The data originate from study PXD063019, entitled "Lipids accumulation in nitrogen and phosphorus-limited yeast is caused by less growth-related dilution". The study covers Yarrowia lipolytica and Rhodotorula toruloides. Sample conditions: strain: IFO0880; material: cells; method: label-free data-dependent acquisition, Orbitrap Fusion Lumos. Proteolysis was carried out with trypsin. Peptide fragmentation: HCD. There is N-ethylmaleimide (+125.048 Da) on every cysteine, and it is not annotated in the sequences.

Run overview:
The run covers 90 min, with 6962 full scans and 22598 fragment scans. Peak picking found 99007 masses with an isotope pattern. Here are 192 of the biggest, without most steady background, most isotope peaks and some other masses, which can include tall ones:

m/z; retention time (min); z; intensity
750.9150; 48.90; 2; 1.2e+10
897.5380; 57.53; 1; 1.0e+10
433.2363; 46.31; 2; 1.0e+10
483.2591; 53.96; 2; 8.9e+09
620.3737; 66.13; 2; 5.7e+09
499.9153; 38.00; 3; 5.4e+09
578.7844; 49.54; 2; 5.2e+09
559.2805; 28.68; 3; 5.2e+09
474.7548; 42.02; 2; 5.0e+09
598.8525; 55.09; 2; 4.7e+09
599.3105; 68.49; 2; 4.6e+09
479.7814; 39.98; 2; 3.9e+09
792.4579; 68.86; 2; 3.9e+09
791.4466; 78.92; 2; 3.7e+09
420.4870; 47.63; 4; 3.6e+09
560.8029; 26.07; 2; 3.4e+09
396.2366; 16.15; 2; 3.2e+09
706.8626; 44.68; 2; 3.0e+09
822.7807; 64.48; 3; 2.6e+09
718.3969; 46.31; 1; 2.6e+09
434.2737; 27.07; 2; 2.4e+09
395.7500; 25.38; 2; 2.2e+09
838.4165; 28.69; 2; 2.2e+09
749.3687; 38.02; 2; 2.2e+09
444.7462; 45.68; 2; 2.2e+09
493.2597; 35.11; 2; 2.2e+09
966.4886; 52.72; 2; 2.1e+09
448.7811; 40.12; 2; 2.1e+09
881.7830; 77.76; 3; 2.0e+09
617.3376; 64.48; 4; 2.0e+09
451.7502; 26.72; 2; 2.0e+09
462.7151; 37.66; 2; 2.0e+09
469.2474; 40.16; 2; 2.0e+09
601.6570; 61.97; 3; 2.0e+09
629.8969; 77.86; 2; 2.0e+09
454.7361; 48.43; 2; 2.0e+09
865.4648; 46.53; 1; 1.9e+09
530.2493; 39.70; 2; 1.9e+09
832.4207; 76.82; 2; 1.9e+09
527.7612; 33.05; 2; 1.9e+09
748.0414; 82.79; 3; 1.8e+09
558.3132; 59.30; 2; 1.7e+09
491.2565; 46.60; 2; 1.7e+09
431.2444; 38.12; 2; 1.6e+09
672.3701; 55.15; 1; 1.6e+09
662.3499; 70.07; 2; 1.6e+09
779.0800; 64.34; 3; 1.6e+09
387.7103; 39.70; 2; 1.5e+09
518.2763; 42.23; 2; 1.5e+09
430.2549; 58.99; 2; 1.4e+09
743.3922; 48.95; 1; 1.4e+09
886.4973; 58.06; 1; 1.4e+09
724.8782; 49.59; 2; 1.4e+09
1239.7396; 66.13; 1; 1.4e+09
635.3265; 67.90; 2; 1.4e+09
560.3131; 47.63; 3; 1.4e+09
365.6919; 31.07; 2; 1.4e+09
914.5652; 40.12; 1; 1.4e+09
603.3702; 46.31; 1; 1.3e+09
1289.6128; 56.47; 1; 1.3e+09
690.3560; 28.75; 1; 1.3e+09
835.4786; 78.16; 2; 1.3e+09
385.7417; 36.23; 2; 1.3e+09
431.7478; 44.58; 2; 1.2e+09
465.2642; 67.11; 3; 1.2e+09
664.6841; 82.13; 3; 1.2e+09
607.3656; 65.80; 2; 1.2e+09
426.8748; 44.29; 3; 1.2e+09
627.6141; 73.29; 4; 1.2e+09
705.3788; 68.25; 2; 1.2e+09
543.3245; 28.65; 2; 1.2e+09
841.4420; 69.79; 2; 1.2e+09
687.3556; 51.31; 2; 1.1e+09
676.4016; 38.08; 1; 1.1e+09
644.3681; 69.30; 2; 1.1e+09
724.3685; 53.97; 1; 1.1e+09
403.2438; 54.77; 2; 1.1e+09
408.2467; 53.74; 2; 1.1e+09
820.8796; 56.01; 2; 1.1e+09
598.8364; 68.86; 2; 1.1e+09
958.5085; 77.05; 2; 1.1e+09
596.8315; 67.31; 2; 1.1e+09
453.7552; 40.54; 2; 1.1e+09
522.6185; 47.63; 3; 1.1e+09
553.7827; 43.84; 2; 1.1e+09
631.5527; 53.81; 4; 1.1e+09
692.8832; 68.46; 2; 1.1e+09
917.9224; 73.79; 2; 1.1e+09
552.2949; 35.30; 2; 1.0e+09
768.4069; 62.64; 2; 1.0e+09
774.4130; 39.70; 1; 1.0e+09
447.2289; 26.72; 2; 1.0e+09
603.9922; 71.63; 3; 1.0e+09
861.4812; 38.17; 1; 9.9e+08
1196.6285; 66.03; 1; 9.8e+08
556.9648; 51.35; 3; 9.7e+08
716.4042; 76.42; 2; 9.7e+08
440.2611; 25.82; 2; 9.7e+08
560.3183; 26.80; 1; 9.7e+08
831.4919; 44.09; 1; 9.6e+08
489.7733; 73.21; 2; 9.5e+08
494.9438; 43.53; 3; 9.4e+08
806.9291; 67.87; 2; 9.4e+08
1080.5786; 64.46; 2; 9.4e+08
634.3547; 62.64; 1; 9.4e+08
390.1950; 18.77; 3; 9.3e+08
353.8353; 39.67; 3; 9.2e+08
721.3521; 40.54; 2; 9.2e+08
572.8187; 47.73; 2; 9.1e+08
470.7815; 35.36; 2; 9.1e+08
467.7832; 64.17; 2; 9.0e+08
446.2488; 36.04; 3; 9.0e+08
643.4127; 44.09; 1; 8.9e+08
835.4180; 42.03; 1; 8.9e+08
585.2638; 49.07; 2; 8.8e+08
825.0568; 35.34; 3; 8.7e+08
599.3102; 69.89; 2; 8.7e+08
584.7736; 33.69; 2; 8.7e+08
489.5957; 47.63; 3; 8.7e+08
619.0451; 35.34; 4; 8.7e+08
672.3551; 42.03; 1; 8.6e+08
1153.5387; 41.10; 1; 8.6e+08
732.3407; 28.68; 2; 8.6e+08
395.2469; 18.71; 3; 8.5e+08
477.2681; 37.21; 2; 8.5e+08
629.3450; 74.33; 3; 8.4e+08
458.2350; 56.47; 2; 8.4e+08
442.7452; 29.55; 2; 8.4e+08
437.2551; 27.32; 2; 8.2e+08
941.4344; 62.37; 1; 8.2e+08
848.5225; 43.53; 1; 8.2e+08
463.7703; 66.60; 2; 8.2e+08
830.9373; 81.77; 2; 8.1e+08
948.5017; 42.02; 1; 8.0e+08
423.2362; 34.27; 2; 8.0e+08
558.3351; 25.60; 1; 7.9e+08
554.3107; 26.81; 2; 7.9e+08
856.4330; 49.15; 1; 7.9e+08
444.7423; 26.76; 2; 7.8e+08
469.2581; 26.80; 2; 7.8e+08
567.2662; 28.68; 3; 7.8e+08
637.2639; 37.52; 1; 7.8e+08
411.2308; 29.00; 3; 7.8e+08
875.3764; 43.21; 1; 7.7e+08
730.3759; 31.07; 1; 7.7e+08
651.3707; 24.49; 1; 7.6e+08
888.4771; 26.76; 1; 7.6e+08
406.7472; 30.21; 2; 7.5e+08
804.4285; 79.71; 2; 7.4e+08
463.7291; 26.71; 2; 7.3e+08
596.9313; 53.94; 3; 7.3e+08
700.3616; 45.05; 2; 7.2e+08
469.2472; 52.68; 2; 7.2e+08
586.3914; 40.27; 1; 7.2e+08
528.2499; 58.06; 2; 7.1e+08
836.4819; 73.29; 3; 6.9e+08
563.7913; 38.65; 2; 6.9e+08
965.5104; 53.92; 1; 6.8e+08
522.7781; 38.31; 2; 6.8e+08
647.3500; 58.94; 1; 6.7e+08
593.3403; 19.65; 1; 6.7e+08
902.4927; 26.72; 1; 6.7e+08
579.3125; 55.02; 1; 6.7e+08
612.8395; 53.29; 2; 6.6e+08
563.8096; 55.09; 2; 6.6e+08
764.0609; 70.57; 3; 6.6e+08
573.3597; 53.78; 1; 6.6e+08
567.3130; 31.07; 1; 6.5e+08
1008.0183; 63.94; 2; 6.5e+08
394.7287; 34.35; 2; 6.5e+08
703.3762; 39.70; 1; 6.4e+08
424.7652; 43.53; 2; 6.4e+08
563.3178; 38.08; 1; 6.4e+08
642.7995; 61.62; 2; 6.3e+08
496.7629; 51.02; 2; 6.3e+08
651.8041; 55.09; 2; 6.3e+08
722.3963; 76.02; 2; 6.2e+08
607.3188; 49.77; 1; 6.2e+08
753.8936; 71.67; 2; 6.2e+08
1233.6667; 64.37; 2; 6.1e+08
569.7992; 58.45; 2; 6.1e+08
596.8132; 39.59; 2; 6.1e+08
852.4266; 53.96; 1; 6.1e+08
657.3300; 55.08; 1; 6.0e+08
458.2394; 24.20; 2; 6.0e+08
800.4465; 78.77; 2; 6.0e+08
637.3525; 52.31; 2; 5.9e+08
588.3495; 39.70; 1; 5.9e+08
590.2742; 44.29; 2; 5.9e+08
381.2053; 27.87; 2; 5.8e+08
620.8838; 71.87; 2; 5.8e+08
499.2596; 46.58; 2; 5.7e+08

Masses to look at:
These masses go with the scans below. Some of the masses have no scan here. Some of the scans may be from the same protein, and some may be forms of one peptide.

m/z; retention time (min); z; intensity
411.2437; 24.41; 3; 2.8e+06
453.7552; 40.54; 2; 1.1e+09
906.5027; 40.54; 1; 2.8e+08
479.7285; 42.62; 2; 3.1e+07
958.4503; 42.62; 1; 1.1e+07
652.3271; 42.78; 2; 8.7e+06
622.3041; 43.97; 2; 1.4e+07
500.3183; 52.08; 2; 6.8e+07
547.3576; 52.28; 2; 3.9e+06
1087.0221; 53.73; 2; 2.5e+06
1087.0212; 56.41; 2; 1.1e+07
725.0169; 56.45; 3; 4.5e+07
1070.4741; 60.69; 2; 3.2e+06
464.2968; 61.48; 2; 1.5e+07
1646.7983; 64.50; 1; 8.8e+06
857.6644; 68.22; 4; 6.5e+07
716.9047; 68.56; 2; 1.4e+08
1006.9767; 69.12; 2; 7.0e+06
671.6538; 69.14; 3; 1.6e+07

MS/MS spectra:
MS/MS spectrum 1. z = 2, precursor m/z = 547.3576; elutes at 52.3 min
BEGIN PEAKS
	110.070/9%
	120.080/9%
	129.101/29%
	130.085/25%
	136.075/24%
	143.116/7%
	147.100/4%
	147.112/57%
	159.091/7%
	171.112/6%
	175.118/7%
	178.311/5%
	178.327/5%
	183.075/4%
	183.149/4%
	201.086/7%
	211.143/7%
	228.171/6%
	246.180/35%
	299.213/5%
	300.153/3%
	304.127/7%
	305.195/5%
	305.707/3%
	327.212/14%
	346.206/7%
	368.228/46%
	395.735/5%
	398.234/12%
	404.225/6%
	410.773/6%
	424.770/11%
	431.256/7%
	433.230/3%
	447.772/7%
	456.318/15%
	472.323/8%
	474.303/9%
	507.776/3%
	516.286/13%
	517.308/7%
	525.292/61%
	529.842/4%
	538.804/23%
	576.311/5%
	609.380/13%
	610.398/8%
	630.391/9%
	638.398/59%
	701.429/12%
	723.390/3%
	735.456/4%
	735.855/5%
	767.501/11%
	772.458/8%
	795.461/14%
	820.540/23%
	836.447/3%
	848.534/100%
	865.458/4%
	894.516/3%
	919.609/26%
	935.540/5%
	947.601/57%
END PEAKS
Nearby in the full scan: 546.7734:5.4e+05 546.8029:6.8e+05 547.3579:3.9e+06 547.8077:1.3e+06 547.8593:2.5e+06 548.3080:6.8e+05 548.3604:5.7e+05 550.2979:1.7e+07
Peak assignments:
147.112: y1 +K
246.180: y2 +V
456.318: y4 +PL
767.501: y7 +PTL
171.112: b2 +GI
327.212: b3 +R
638.398: b6 +PTL
735.456: b7 +P
368.228: b7++
848.534: b8 +L
424.770: b8++
947.601: b9 +V
474.303: b9++
129.101: y1-H2O
130.085: y1-NH3
228.171: y2-H2O
143.116: a2
610.398: a6
820.540: a8
919.609: a9
183.149: int. LP-CO
211.143: int. LP
Suggested sequence: GIRPTLPLVK [0.99]
Protein: F-box domain-containing protein (FGENESH: predicted gene_6.391, A0A0K3CF76)

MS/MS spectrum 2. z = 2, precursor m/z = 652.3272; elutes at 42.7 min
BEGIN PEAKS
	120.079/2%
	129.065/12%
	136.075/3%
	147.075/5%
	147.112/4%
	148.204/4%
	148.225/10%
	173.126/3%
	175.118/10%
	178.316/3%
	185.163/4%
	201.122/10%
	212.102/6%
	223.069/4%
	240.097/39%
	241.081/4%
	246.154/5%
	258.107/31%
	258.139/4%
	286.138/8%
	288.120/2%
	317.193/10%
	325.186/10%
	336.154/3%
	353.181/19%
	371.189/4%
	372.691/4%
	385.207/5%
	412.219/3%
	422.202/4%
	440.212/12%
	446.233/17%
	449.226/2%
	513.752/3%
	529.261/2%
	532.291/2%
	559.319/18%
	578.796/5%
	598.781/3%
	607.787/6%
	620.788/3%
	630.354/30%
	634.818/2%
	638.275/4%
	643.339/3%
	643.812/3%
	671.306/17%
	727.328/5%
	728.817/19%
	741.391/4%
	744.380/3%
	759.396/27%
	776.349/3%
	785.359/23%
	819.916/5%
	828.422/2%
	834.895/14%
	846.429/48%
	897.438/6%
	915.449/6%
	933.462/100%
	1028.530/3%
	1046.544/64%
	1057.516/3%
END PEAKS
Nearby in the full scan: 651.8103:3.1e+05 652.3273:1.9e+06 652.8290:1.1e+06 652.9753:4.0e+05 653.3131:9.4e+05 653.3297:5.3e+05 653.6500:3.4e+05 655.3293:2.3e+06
Peak assignments:
175.118: y1 +R
246.154: y2 +A
317.193: y3 +A
446.233: y4 +E
559.319: y5 +L
630.354: y6 +A
759.396: y7 +E
846.429: y8 +S
933.462: y9 +S
1046.544: y10 +L
258.107: b2 +EQ
371.189: b3 +L
741.391: y7-H2O
828.422: y8-H2O
915.449: y9-H2O
1028.530: y10-H2O
578.796: y11-H2O++
240.097: b2-H2O
241.081: b2-NH3
353.181: b3-H2O
440.212: b4-H2O
727.328: b7-H2O
643.812: parent-NH3++
173.126: int. LS-CO
201.122: int. LS
288.120: int. SEA
385.207: int. ALEA
Suggested sequence: EQLSSEALEAAR [0.99]
Protein: Uncharacterized protein (FGENESH: predicted gene_2.205, A0A0K3C9G5)

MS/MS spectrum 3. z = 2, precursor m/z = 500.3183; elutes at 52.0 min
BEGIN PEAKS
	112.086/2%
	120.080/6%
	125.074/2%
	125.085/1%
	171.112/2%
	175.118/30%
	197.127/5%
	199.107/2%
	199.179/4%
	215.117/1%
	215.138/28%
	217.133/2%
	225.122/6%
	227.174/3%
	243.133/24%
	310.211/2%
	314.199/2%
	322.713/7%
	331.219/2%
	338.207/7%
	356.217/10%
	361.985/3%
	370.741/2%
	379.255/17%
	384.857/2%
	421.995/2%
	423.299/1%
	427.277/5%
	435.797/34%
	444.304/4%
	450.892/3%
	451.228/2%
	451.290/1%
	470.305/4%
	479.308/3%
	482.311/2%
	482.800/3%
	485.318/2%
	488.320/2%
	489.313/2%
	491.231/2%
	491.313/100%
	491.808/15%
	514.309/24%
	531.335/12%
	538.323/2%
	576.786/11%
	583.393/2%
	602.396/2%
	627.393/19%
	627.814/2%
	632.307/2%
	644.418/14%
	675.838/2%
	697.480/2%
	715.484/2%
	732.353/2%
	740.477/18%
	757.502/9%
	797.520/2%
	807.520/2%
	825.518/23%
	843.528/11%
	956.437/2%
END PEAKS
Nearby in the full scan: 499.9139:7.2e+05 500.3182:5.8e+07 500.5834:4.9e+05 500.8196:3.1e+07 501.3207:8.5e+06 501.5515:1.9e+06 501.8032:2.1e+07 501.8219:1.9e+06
Peak assignments:
175.118: y1 +R
331.219: y2 +R
444.304: y3 +L
531.335: y4 +S
644.418: y5 +L
322.713: y5++
757.502: y6 +L
379.255: y6++
435.797: y7++ +L
243.133: b2 +EL
356.217: b3 +L
825.518: b7
427.277: y3-NH3
514.309: y4-NH3
627.393: y5-NH3
740.477: y6-NH3
370.741: y6-NH3++
225.122: b2-H2O
338.207: b3-H2O
451.290: b4-H2O
538.323: b5-H2O
215.138: a2
797.520: a7
491.313: parent-H2O++
491.808: parent-NH3++
199.179: int. LL-CO
227.174: int. LL
470.305: int. LSLR
112.086: immonium R-NH3
Suggested sequence: ELLLSLRR [0.98]
Protein: Clathrin light chain (FGENESH: predicted gene_1.90, A0A0K3C3S7)

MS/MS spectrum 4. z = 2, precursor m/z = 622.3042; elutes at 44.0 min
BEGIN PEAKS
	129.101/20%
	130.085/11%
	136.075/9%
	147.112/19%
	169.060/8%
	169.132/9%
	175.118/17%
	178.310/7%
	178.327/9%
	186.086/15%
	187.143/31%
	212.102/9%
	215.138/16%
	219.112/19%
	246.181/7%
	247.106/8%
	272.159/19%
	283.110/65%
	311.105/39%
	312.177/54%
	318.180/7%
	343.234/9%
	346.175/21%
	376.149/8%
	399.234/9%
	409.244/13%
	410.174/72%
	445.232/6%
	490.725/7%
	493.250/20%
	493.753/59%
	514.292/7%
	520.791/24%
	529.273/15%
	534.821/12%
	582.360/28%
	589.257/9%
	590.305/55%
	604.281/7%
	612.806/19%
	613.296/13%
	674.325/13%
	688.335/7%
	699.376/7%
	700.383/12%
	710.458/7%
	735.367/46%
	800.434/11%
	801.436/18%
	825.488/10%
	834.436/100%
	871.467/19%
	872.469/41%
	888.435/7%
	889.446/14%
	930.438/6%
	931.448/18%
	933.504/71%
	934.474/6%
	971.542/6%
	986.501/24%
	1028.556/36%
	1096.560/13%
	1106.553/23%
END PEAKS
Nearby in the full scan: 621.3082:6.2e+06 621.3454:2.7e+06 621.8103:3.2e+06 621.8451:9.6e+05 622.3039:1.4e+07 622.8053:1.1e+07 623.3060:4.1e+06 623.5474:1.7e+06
Peak assignments:
147.112: y1 +K
246.181: y2 +V
409.244: y3 +Y
735.367: y6 +NPD
834.436: y7 +V
933.504: y8 +V
1096.560: y9 +Y
311.105: b2 +M[+15.9949]Y
410.174: b3 +V
129.101: y1-H2O
130.085: y1-NH3
247.106: b2-CH4SO
346.175: b3-CH4SO
283.110: a2
590.305: parent-CH4SO++
613.296: parent-H2O++
376.149: int. PDY
136.075: immonium Y
Suggested sequence: M[+15.9949]YVVNPDYVK [0.99]
Protein: homocitrate synthase (AAT19DRAFT_14856, A0A2T0A909)

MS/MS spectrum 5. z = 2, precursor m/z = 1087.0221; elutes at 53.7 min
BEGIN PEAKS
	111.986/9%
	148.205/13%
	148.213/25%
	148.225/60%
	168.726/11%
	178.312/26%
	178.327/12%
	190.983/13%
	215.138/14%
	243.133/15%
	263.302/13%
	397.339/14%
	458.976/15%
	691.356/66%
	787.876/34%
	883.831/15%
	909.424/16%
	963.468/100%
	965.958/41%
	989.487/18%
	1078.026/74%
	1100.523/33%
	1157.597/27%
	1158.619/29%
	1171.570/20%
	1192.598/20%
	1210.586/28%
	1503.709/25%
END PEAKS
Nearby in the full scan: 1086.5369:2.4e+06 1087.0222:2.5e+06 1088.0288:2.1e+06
Peak assignments:
963.468: y9
1100.523: y10 +H
1171.570: y11 +A
1503.709: y14 +GQF
787.876: y15++ +A
909.424: y18++ +GAD
965.958: y19++ +L
243.133: b2 +EL
1210.586: b12
1192.598: b12-H2O
215.138: a2
1078.026: parent-H2O++
Suggested sequence: ELLGADAGQFAHPTDSTSLDK [0.90]
Protein: Clathrin light chain (FGENESH: predicted gene_1.90, A0A0K3C3S7)

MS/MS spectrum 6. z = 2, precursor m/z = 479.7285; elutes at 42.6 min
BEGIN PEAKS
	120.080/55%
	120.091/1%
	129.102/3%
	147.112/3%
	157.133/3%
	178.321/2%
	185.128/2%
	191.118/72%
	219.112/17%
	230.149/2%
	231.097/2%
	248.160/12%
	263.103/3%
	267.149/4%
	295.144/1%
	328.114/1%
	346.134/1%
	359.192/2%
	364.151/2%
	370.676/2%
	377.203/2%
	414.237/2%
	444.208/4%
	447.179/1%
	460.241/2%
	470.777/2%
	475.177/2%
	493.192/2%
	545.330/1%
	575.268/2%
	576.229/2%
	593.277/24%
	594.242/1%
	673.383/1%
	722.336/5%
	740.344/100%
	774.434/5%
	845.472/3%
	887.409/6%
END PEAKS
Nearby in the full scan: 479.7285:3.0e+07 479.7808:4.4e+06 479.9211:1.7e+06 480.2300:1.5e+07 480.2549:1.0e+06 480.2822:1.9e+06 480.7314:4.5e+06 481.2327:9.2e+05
Peak assignments:
147.112: y1 +K
248.160: y2 +T
377.203: y3 +E
593.277: y5 +DT
740.344: y6 +F
370.676: y6++
887.409: y7 +F
444.208: y7++
219.112: b2 +AF
129.102: y1-H2O
230.149: y2-H2O
359.192: y3-H2O
460.241: y4-H2O
575.268: y5-H2O
722.336: y6-H2O
191.118: a2
231.097: int. TE
263.103: int. FD
267.149: int. FF-CO
295.144: int. FF
364.151: int. FDT
493.192: int. FDTE
120.080: immonium F
Suggested sequence: AFFDTETK [0.99]
Protein: homocitrate synthase (AAT19DRAFT_14856, A0A2T0A909)

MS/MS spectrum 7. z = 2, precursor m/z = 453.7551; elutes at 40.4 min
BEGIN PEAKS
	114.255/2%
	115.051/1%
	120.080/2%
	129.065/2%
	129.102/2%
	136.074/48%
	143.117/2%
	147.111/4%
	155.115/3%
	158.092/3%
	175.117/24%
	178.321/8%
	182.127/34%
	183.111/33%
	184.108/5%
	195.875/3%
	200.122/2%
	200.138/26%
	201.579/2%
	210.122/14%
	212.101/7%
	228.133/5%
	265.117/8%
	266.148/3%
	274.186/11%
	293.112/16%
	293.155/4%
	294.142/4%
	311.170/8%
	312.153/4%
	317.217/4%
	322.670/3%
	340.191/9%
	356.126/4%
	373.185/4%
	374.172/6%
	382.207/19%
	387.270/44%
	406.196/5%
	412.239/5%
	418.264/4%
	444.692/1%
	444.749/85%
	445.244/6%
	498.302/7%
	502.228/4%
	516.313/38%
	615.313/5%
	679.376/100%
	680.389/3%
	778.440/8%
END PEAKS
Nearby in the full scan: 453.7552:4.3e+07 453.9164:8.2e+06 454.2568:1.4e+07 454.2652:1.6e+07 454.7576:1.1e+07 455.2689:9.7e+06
Peak assignments:
175.117: y1 +R
274.186: y2 +V
387.270: y3 +L
516.313: y4 +E
679.376: y5 +Y
340.191: y5++
778.440: y6 +V
228.133: b2 +QV
158.092: y1-NH3
498.302: y4-H2O
210.122: b2-H2O
373.185: b3-H2O
374.172: b3-NH3
502.228: b4-H2O
615.313: b5-H2O
200.138: a2
444.749: parent-H2O++
445.244: parent-NH3++
265.117: int. YE-CO
293.112: int. YE
406.196: int. YEL
136.074: immonium Y
Suggested sequence: QVYELVR [0.99]
Protein: homocitrate synthase (AAT19DRAFT_14856, A0A2T0A909)

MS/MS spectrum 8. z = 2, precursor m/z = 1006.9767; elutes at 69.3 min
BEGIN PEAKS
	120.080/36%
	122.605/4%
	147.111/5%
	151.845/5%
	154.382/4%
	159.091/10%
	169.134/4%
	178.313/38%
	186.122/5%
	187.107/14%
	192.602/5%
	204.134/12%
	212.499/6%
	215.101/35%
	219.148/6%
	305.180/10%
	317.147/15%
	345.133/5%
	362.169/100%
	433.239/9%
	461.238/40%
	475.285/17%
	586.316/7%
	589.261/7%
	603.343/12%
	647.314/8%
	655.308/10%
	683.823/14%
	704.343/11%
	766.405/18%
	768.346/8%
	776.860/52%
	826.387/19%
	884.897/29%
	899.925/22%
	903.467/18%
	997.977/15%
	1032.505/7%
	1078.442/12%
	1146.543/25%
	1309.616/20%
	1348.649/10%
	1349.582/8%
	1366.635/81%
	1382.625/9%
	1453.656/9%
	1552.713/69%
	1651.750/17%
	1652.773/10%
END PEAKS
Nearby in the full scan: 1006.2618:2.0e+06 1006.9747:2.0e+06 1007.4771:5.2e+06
Peak assignments:
147.111: y1 +K
204.134: y2 +G
305.180: y3 +T
475.285: y5 +LG
603.343: y6 +Q
766.405: y7 +Y
903.467: y8 +H
1032.505: y9 +E
1146.543: y10 +N
1309.616: y11 +Y
655.308: y11++
1366.635: y12 +G
683.823: y12++
1552.713: y13 +W
776.860: y13++
899.925: y15++ +FV
215.101: b2 +DV
362.169: b3 +F
461.238: b4 +V
647.314: b5 +W
704.343: b6 +G
1651.750: b13
826.387: b13++
186.122: y2-H2O
586.316: y6-NH3
768.346: y13-NH3++
187.107: a2
433.239: a4
997.977: parent-H2O++
120.080: immonium F
159.091: immonium W
Suggested sequence: DVFVWGYNEHYQLGTGK [0.99]
Protein: BY PROTMAP: gi|472587499|gb|EMS24995.1| mitochondrial protein [Rhodosporidium toruloides NP11] gi|647398548|emb|CDR42565.1| RHTO0S07e01288g1_1 [Rhodosporidium toruloides] (FGENESH: predicted gene_12.51, A0A0K3CNI4)

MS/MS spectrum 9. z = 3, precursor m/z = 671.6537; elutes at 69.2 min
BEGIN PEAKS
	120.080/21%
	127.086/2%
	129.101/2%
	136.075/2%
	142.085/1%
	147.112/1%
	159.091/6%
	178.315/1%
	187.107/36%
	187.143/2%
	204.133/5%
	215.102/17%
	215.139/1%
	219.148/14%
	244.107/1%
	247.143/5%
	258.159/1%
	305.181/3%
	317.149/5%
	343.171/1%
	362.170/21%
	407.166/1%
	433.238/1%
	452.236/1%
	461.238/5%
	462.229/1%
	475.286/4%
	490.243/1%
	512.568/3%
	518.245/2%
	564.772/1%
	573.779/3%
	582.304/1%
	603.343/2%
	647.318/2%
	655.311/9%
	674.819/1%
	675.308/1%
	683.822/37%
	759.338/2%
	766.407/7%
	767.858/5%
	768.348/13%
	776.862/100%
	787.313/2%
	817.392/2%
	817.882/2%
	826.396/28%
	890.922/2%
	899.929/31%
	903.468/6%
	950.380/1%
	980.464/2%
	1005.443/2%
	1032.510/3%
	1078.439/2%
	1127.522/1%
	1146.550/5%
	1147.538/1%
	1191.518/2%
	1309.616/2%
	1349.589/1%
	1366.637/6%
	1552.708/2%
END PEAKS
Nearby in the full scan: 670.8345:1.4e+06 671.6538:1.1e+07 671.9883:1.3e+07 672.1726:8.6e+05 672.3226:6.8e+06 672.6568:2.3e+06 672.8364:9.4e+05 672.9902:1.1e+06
Same neutral mass as scan 8, in a different charge state and at about the same time. Shared peaks include that scan's y10, y11, y11++, y12, y12++, y13, y13++ and y15++.
Peak assignments:
147.112: y1 +K
204.133: y2 +G
305.181: y3 +T
475.286: y5 +LG
603.343: y6 +Q
766.407: y7 +Y
903.468: y8 +H
452.236: y8++
1032.510: y9 +E
1146.550: y10 +N
573.779: y10++
1309.616: y11 +Y
655.311: y11++
1366.637: y12 +G
683.822: y12++
1552.708: y13 +W
776.862: y13++
899.929: y15++ +FV
215.102: b2 +DV
362.170: b3 +F
461.238: b4 +V
647.318: b5 +W
129.101: y1-H2O
564.772: y10-H2O++
674.819: y12-H2O++
675.308: y12-NH3++
767.858: y13-H2O++
768.348: y13-NH3++
817.392: y14-H2O++
890.922: y15-H2O++
187.107: a2
219.148: int. VF-CO
244.107: int. WG
247.143: int. VF
490.243: int. FVWG
120.080: immonium F
136.075: immonium Y
159.091: immonium W
Suggested sequence: DVFVWGYNEHYQLGTGK [0.99]
Protein: BY PROTMAP: gi|472587499|gb|EMS24995.1| mitochondrial protein [Rhodosporidium toruloides NP11] gi|647398548|emb|CDR42565.1| RHTO0S07e01288g1_1 [Rhodosporidium toruloides] (FGENESH: predicted gene_12.51, A0A0K3CNI4)

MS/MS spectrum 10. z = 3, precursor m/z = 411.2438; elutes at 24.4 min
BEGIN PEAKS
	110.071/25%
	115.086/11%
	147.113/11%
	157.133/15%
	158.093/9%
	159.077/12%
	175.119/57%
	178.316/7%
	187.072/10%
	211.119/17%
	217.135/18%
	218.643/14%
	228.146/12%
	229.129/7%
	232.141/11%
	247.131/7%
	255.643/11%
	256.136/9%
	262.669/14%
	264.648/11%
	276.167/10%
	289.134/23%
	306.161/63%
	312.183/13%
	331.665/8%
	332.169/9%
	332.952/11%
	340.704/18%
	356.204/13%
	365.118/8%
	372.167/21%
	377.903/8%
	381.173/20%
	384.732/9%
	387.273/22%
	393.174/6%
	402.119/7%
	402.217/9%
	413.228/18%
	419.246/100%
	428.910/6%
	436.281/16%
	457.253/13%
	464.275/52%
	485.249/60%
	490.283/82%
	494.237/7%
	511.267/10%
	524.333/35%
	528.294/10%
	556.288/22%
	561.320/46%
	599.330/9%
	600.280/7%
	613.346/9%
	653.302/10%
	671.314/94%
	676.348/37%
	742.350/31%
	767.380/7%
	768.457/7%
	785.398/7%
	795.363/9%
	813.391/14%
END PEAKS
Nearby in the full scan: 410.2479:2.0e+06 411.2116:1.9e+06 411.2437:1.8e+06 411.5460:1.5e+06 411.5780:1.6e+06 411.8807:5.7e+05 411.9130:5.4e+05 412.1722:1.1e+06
Peak assignments:
175.119: y1 +R
387.273: y3 +VI
524.333: y4 +H
262.669: y4++
768.457: y6 +PF
384.732: y6++
464.275: b4
158.093: y1-NH3
436.281: a4
110.071: immonium H
Suggested sequence: VRAHPFHVIR [0.98]
Protein: Uncharacterized protein (FGENESH: predicted gene_2.205, A0A0K3C9G5)

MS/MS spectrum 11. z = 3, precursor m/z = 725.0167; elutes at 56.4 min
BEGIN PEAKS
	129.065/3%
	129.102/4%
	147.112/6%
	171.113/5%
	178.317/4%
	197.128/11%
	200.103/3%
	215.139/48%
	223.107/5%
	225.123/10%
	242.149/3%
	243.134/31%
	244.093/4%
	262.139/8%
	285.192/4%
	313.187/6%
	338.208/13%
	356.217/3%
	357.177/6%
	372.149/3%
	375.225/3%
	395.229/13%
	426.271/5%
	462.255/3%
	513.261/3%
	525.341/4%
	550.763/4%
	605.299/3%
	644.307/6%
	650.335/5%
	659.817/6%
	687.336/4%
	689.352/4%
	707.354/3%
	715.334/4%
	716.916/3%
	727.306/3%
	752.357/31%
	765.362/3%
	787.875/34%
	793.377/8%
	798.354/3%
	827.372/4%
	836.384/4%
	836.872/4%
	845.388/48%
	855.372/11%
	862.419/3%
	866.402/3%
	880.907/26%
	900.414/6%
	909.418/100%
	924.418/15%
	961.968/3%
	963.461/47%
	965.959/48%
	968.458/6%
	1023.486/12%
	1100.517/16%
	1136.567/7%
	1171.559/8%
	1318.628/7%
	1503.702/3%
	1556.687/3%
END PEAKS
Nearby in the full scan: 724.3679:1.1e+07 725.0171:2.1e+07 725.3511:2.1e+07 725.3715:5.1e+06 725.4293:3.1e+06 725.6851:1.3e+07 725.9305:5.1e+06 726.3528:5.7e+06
Same neutral mass as scan 5, in a different charge state, but 3 min later. Recurring here: that scan's b2, y9, y10, y11, y14, y15++, y18++ and y19++.
Peak assignments:
147.112: y1 +K
262.139: y2 +D
375.225: y3 +L
462.255: y4 +S
650.335: y6 +ST
765.362: y7 +D
866.402: y8 +T
963.461: y9 +P
1100.517: y10 +H
550.763: y10++
1171.559: y11 +A
1318.628: y12 +F
659.817: y12++
1503.702: y14 +GQ
752.357: y14++
787.875: y15++ +A
845.388: y16++ +D
880.907: y17++ +A
909.418: y18++ +G
965.959: y19++ +L
644.307: y19+++
243.134: b2 +EL
356.217: b3 +L
129.102: y1-H2O
715.334: y13-NH3++
836.384: y16-H2O++
836.872: y16-NH3++
900.414: y18-H2O++
225.123: b2-H2O
338.208: b3-H2O
395.229: b4-H2O
215.139: a2
129.065: int. GA
171.113: int. LG
242.149: int. LGA
244.093: int. GAD
357.177: int. LGAD
372.149: int. DAGQ
Suggested sequence: ELLGADAGQFAHPTDSTSLDK [0.99]
Protein: Clathrin light chain (FGENESH: predicted gene_1.90, A0A0K3C3S7)

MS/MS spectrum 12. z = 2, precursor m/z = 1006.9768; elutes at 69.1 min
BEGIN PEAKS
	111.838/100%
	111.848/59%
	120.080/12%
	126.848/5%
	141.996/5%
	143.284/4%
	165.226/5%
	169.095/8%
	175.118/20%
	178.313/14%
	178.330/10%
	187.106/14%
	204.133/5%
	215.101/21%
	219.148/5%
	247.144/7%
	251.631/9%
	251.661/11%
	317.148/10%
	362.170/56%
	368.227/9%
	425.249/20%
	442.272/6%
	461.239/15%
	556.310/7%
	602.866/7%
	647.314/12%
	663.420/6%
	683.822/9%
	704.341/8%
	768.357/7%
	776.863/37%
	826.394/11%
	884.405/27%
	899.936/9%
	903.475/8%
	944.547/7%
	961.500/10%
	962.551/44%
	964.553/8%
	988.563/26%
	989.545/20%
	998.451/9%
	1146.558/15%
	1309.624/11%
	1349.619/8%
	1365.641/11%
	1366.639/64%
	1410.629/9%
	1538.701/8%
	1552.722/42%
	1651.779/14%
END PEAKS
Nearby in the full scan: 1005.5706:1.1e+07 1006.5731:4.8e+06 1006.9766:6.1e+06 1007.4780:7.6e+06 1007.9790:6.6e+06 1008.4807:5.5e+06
Same precursor as scan 8 and at about the same time. Shared peaks include that scan's y8, y10, y11, y12, y12++, y13, y13++ and y15++.
Peak assignments:
204.133: y2 +GK
903.475: y8
1146.558: y10 +NE
1309.624: y11 +Y
1366.639: y12 +G
683.822: y12++
1552.722: y13 +W
776.863: y13++
899.936: y15++ +FV
215.101: b2 +DV
362.170: b3 +F
461.239: b4 +V
647.314: b5 +W
704.341: b6 +G
1410.629: b11
1651.779: b13 +QL
826.394: b13++
1349.619: y12-NH3
768.357: y13-NH3++
187.106: a2
998.451: parent-NH3++
219.148: int. VF-CO
247.144: int. VF
120.080: immonium F
Suggested sequence: DVFVWGYNEHYQLGTGK [0.99]
Protein: BY PROTMAP: gi|472587499|gb|EMS24995.1| mitochondrial protein [Rhodosporidium toruloides NP11] gi|647398548|emb|CDR42565.1| RHTO0S07e01288g1_1 [Rhodosporidium toruloides] (FGENESH: predicted gene_12.51, A0A0K3CNI4)

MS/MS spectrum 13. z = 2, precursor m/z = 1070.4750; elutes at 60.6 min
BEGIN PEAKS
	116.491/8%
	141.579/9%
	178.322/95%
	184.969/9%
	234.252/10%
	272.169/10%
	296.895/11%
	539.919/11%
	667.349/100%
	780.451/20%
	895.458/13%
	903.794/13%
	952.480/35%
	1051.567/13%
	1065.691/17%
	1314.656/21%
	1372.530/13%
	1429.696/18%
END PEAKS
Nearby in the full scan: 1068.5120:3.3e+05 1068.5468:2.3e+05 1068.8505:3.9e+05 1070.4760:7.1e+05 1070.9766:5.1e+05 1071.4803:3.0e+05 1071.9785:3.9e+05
Peak assignments:
272.169: y2 +PR
667.349: y6
895.458: y8 +DL
952.480: y9 +G
1051.567: y10 +V
Suggested sequence: SSESASYDDFVGDLPPNSPR [0.90]
Protein: Cofilin (Rt10032_c13g5039, A0A511KKW7)

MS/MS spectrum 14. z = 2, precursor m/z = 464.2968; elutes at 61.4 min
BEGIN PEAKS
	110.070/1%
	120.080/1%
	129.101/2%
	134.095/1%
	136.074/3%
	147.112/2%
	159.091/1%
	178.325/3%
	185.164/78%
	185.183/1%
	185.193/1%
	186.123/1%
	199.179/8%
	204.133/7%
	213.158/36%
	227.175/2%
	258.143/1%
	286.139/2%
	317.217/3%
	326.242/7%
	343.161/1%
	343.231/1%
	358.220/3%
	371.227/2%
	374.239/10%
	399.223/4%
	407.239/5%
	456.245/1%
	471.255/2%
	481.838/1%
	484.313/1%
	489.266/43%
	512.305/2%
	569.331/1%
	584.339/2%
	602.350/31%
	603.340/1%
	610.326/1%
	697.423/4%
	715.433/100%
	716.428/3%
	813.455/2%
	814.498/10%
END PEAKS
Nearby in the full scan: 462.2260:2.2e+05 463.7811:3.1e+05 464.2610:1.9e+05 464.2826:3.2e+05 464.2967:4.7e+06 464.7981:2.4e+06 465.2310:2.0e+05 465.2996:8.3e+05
Peak assignments:
147.112: y1 +K
204.133: y2 +G
317.217: y3 +I
374.239: y4 +G
489.266: y5 +N[+0.9840]
602.350: y6 +I
715.433: y7 +L
358.220: y7++
814.498: y8 +V
213.158: b2 +LV
326.242: b3 +L
129.101: y1-H2O
186.123: y2-H2O
185.164: a2
199.179: int. LI-CO
227.175: int. LI
286.139: int. IN[+0.9840]G
343.161: int. N[+0.9840]GIG
399.223: int. LIN[+0.9840]G
Suggested sequence: LVLIN[+0.9840]GIGK [0.99]
Protein: Copper radical oxidase (FGENESH: predicted gene_8.361, A0A0K3CJF1)

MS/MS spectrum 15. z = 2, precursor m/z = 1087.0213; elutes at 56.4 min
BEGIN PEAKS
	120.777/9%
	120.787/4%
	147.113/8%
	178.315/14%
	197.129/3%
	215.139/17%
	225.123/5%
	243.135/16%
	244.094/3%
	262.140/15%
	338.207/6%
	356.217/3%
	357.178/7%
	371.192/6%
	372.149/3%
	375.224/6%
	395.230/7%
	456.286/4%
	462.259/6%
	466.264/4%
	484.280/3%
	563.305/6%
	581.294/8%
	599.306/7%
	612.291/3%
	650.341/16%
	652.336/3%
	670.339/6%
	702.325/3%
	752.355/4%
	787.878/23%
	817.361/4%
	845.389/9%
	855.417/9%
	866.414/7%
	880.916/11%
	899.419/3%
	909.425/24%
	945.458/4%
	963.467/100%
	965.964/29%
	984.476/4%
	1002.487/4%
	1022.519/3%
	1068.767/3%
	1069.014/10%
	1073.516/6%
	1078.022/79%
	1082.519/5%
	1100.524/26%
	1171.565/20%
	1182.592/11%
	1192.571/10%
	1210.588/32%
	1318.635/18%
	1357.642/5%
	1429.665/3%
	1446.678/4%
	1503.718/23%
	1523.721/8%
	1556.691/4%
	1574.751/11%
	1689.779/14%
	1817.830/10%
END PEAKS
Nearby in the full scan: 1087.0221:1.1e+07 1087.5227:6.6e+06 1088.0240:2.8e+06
The same neutral mass as scan 11, at another charge and at about the same time. The peaks in common include that scan's y12, y14, y14++, y15++, y16++, y17++, y18++ and y19++.
Peak assignments:
147.113: y1 +K
262.140: y2 +D
375.224: y3 +L
462.259: y4 +S
563.305: y5 +T
650.341: y6 +S
866.414: y8 +TD
963.467: y9 +P
1100.524: y10 +H
1171.565: y11 +A
1318.635: y12 +F
1446.678: y13 +Q
1503.718: y14 +G
752.355: y14++
1574.751: y15 +A
787.878: y15++
1689.779: y16 +D
845.389: y16++
880.916: y17++ +A
1817.830: y18 +G
909.425: y18++
965.964: y19++ +L
1022.519: y20++ +L
243.135: b2 +EL
356.217: b3 +L
484.280: b5 +GA
599.306: b6 +D
670.339: b7 +A
855.417: b9 +GQ
1002.487: b10 +F
1073.516: b11 +A
1210.588: b12 +H
1523.721: b15 +PTD
945.458: y9-H2O
1082.519: y10-H2O
1429.665: y13-NH3
225.123: b2-H2O
338.207: b3-H2O
395.230: b4-H2O
466.264: b5-H2O
581.294: b6-H2O
652.336: b7-H2O
984.476: b10-H2O
1192.571: b12-H2O
215.139: a2
456.286: a5
1182.592: a12
1078.022: parent-H2O++
244.094: int. GAD
357.178: int. LGAD
372.149: int. DAGQ
Suggested sequence: ELLGADAGQFAHPTDSTSLDK [0.99]
Protein: Clathrin light chain (FGENESH: predicted gene_1.90, A0A0K3C3S7)

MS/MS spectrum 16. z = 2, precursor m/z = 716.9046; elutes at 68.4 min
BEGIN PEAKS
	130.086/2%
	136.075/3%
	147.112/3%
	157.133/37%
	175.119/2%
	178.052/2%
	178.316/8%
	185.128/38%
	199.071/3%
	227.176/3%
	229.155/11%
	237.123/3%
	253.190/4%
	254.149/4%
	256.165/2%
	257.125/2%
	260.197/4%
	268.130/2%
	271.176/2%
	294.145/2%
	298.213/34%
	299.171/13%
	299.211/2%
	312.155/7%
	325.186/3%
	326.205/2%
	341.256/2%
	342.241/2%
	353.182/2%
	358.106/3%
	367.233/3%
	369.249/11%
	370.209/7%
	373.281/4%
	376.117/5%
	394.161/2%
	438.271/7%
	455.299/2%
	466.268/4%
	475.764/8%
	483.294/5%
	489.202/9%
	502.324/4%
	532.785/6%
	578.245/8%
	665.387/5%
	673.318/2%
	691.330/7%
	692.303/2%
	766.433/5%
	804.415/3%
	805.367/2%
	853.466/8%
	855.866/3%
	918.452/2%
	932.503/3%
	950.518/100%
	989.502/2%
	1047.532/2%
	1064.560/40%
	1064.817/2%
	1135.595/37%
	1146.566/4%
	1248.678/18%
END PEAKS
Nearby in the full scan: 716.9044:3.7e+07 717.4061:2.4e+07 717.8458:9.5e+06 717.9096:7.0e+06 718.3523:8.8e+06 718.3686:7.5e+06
Peak assignments:
147.112: y1 +K
260.197: y2 +L
373.281: y3 +I
502.324: y4 +E
665.387: y5 +Y
766.433: y6 +T
853.466: y7 +S
950.518: y8 +P
475.764: y8++
1064.560: y9 +N
532.785: y9++
1135.595: y10 +A
1248.678: y11 +L
185.128: b2 +AI
298.213: b3 +L
369.249: b4 +A
483.294: b5 +N
130.086: y1-NH3
932.503: y8-H2O
1047.532: y9-NH3
466.268: b5-NH3
157.133: a2
341.256: a4
455.299: a5
227.176: int. IL
299.171: int. LAN
394.161: int. TYE
578.245: int. PSTYE
691.330: int. PSTYEI
136.075: immonium Y
Suggested sequence: AILANPSTYEILK [0.99]
Protein: homocitrate synthase (AAT19DRAFT_14856, A0A2T0A909)

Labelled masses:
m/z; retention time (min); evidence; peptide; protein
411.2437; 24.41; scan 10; VRAHPFHVIR; Uncharacterized protein (A0A0K3C9G5)
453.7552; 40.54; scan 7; QVYELVR; homocitrate synthase (A0A2T0A909)
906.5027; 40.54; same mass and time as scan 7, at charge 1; QVYELVR; homocitrate synthase (A0A2T0A909)
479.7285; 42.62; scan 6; AFFDTETK; homocitrate synthase (A0A2T0A909)
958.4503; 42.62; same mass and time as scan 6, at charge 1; AFFDTETK; homocitrate synthase (A0A2T0A909)
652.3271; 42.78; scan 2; EQLSSEALEAAR; Uncharacterized protein (A0A0K3C9G5)
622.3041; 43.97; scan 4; M[+15.9949]YVVNPDYVK; homocitrate synthase (A0A2T0A909)
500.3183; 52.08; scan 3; ELLLSLRR; Clathrin light chain (A0A0K3C3S7)
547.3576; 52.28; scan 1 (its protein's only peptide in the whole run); GIRPTLPLVK; F-box domain-containing protein (A0A0K3CF76) (rests on one peptide)
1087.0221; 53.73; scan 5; ELLGADAGQFAHPTDSTSLDK; Clathrin light chain (A0A0K3C3S7)
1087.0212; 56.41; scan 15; ELLGADAGQFAHPTDSTSLDK; Clathrin light chain (A0A0K3C3S7)
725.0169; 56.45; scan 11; ELLGADAGQFAHPTDSTSLDK; Clathrin light chain (A0A0K3C3S7)
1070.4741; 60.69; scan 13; SSESASYDDFVGDLPPNSPR; Cofilin (A0A511KKW7)
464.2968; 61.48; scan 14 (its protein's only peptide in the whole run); LVLIN[+0.9840]GIGK; Copper radical oxidase (A0A0K3CJF1) (rests on one peptide)
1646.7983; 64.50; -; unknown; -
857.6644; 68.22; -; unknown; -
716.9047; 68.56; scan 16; AILANPSTYEILK; homocitrate synthase (A0A2T0A909)
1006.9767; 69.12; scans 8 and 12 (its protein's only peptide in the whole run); DVFVWGYNEHYQLGTGK; BY PROTMAP: gi|472587499|gb|EMS24995.1| mitochondrial protein [Rhodosporidium toruloides NP11] gi|647398548|emb|CDR42565.1| RHTO0S07e01288g1_1 [Rhodosporidium toruloides] (A0A0K3CNI4) (rests on one peptide)
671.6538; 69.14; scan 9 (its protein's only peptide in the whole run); DVFVWGYNEHYQLGTGK; BY PROTMAP: gi|472587499|gb|EMS24995.1| mitochondrial protein [Rhodosporidium toruloides NP11] gi|647398548|emb|CDR42565.1| RHTO0S07e01288g1_1 [Rhodosporidium toruloides] (A0A0K3CNI4) (rests on one peptide)

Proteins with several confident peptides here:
- Scans 2 and 10: 2 peptides of Uncharacterized protein (FGENESH: predicted gene_2.205, A0A0K3C9G5). These scans cover residues 61-72 and 92-101 of its 219 residues.
- Scans 3, 5, 11 and 15: 2 peptides of Clathrin light chain (FGENESH: predicted gene_1.90, A0A0K3C3S7). These scans cover residues 26-46 and 255-262 of its 273 residues.
- Scans 4, 6, 7 and 16: 4 peptides of homocitrate synthase (AAT19DRAFT_14856, A0A2T0A909). These scans cover residues 83-90, 237-243, 302-311 and 356-368 of its 479 residues.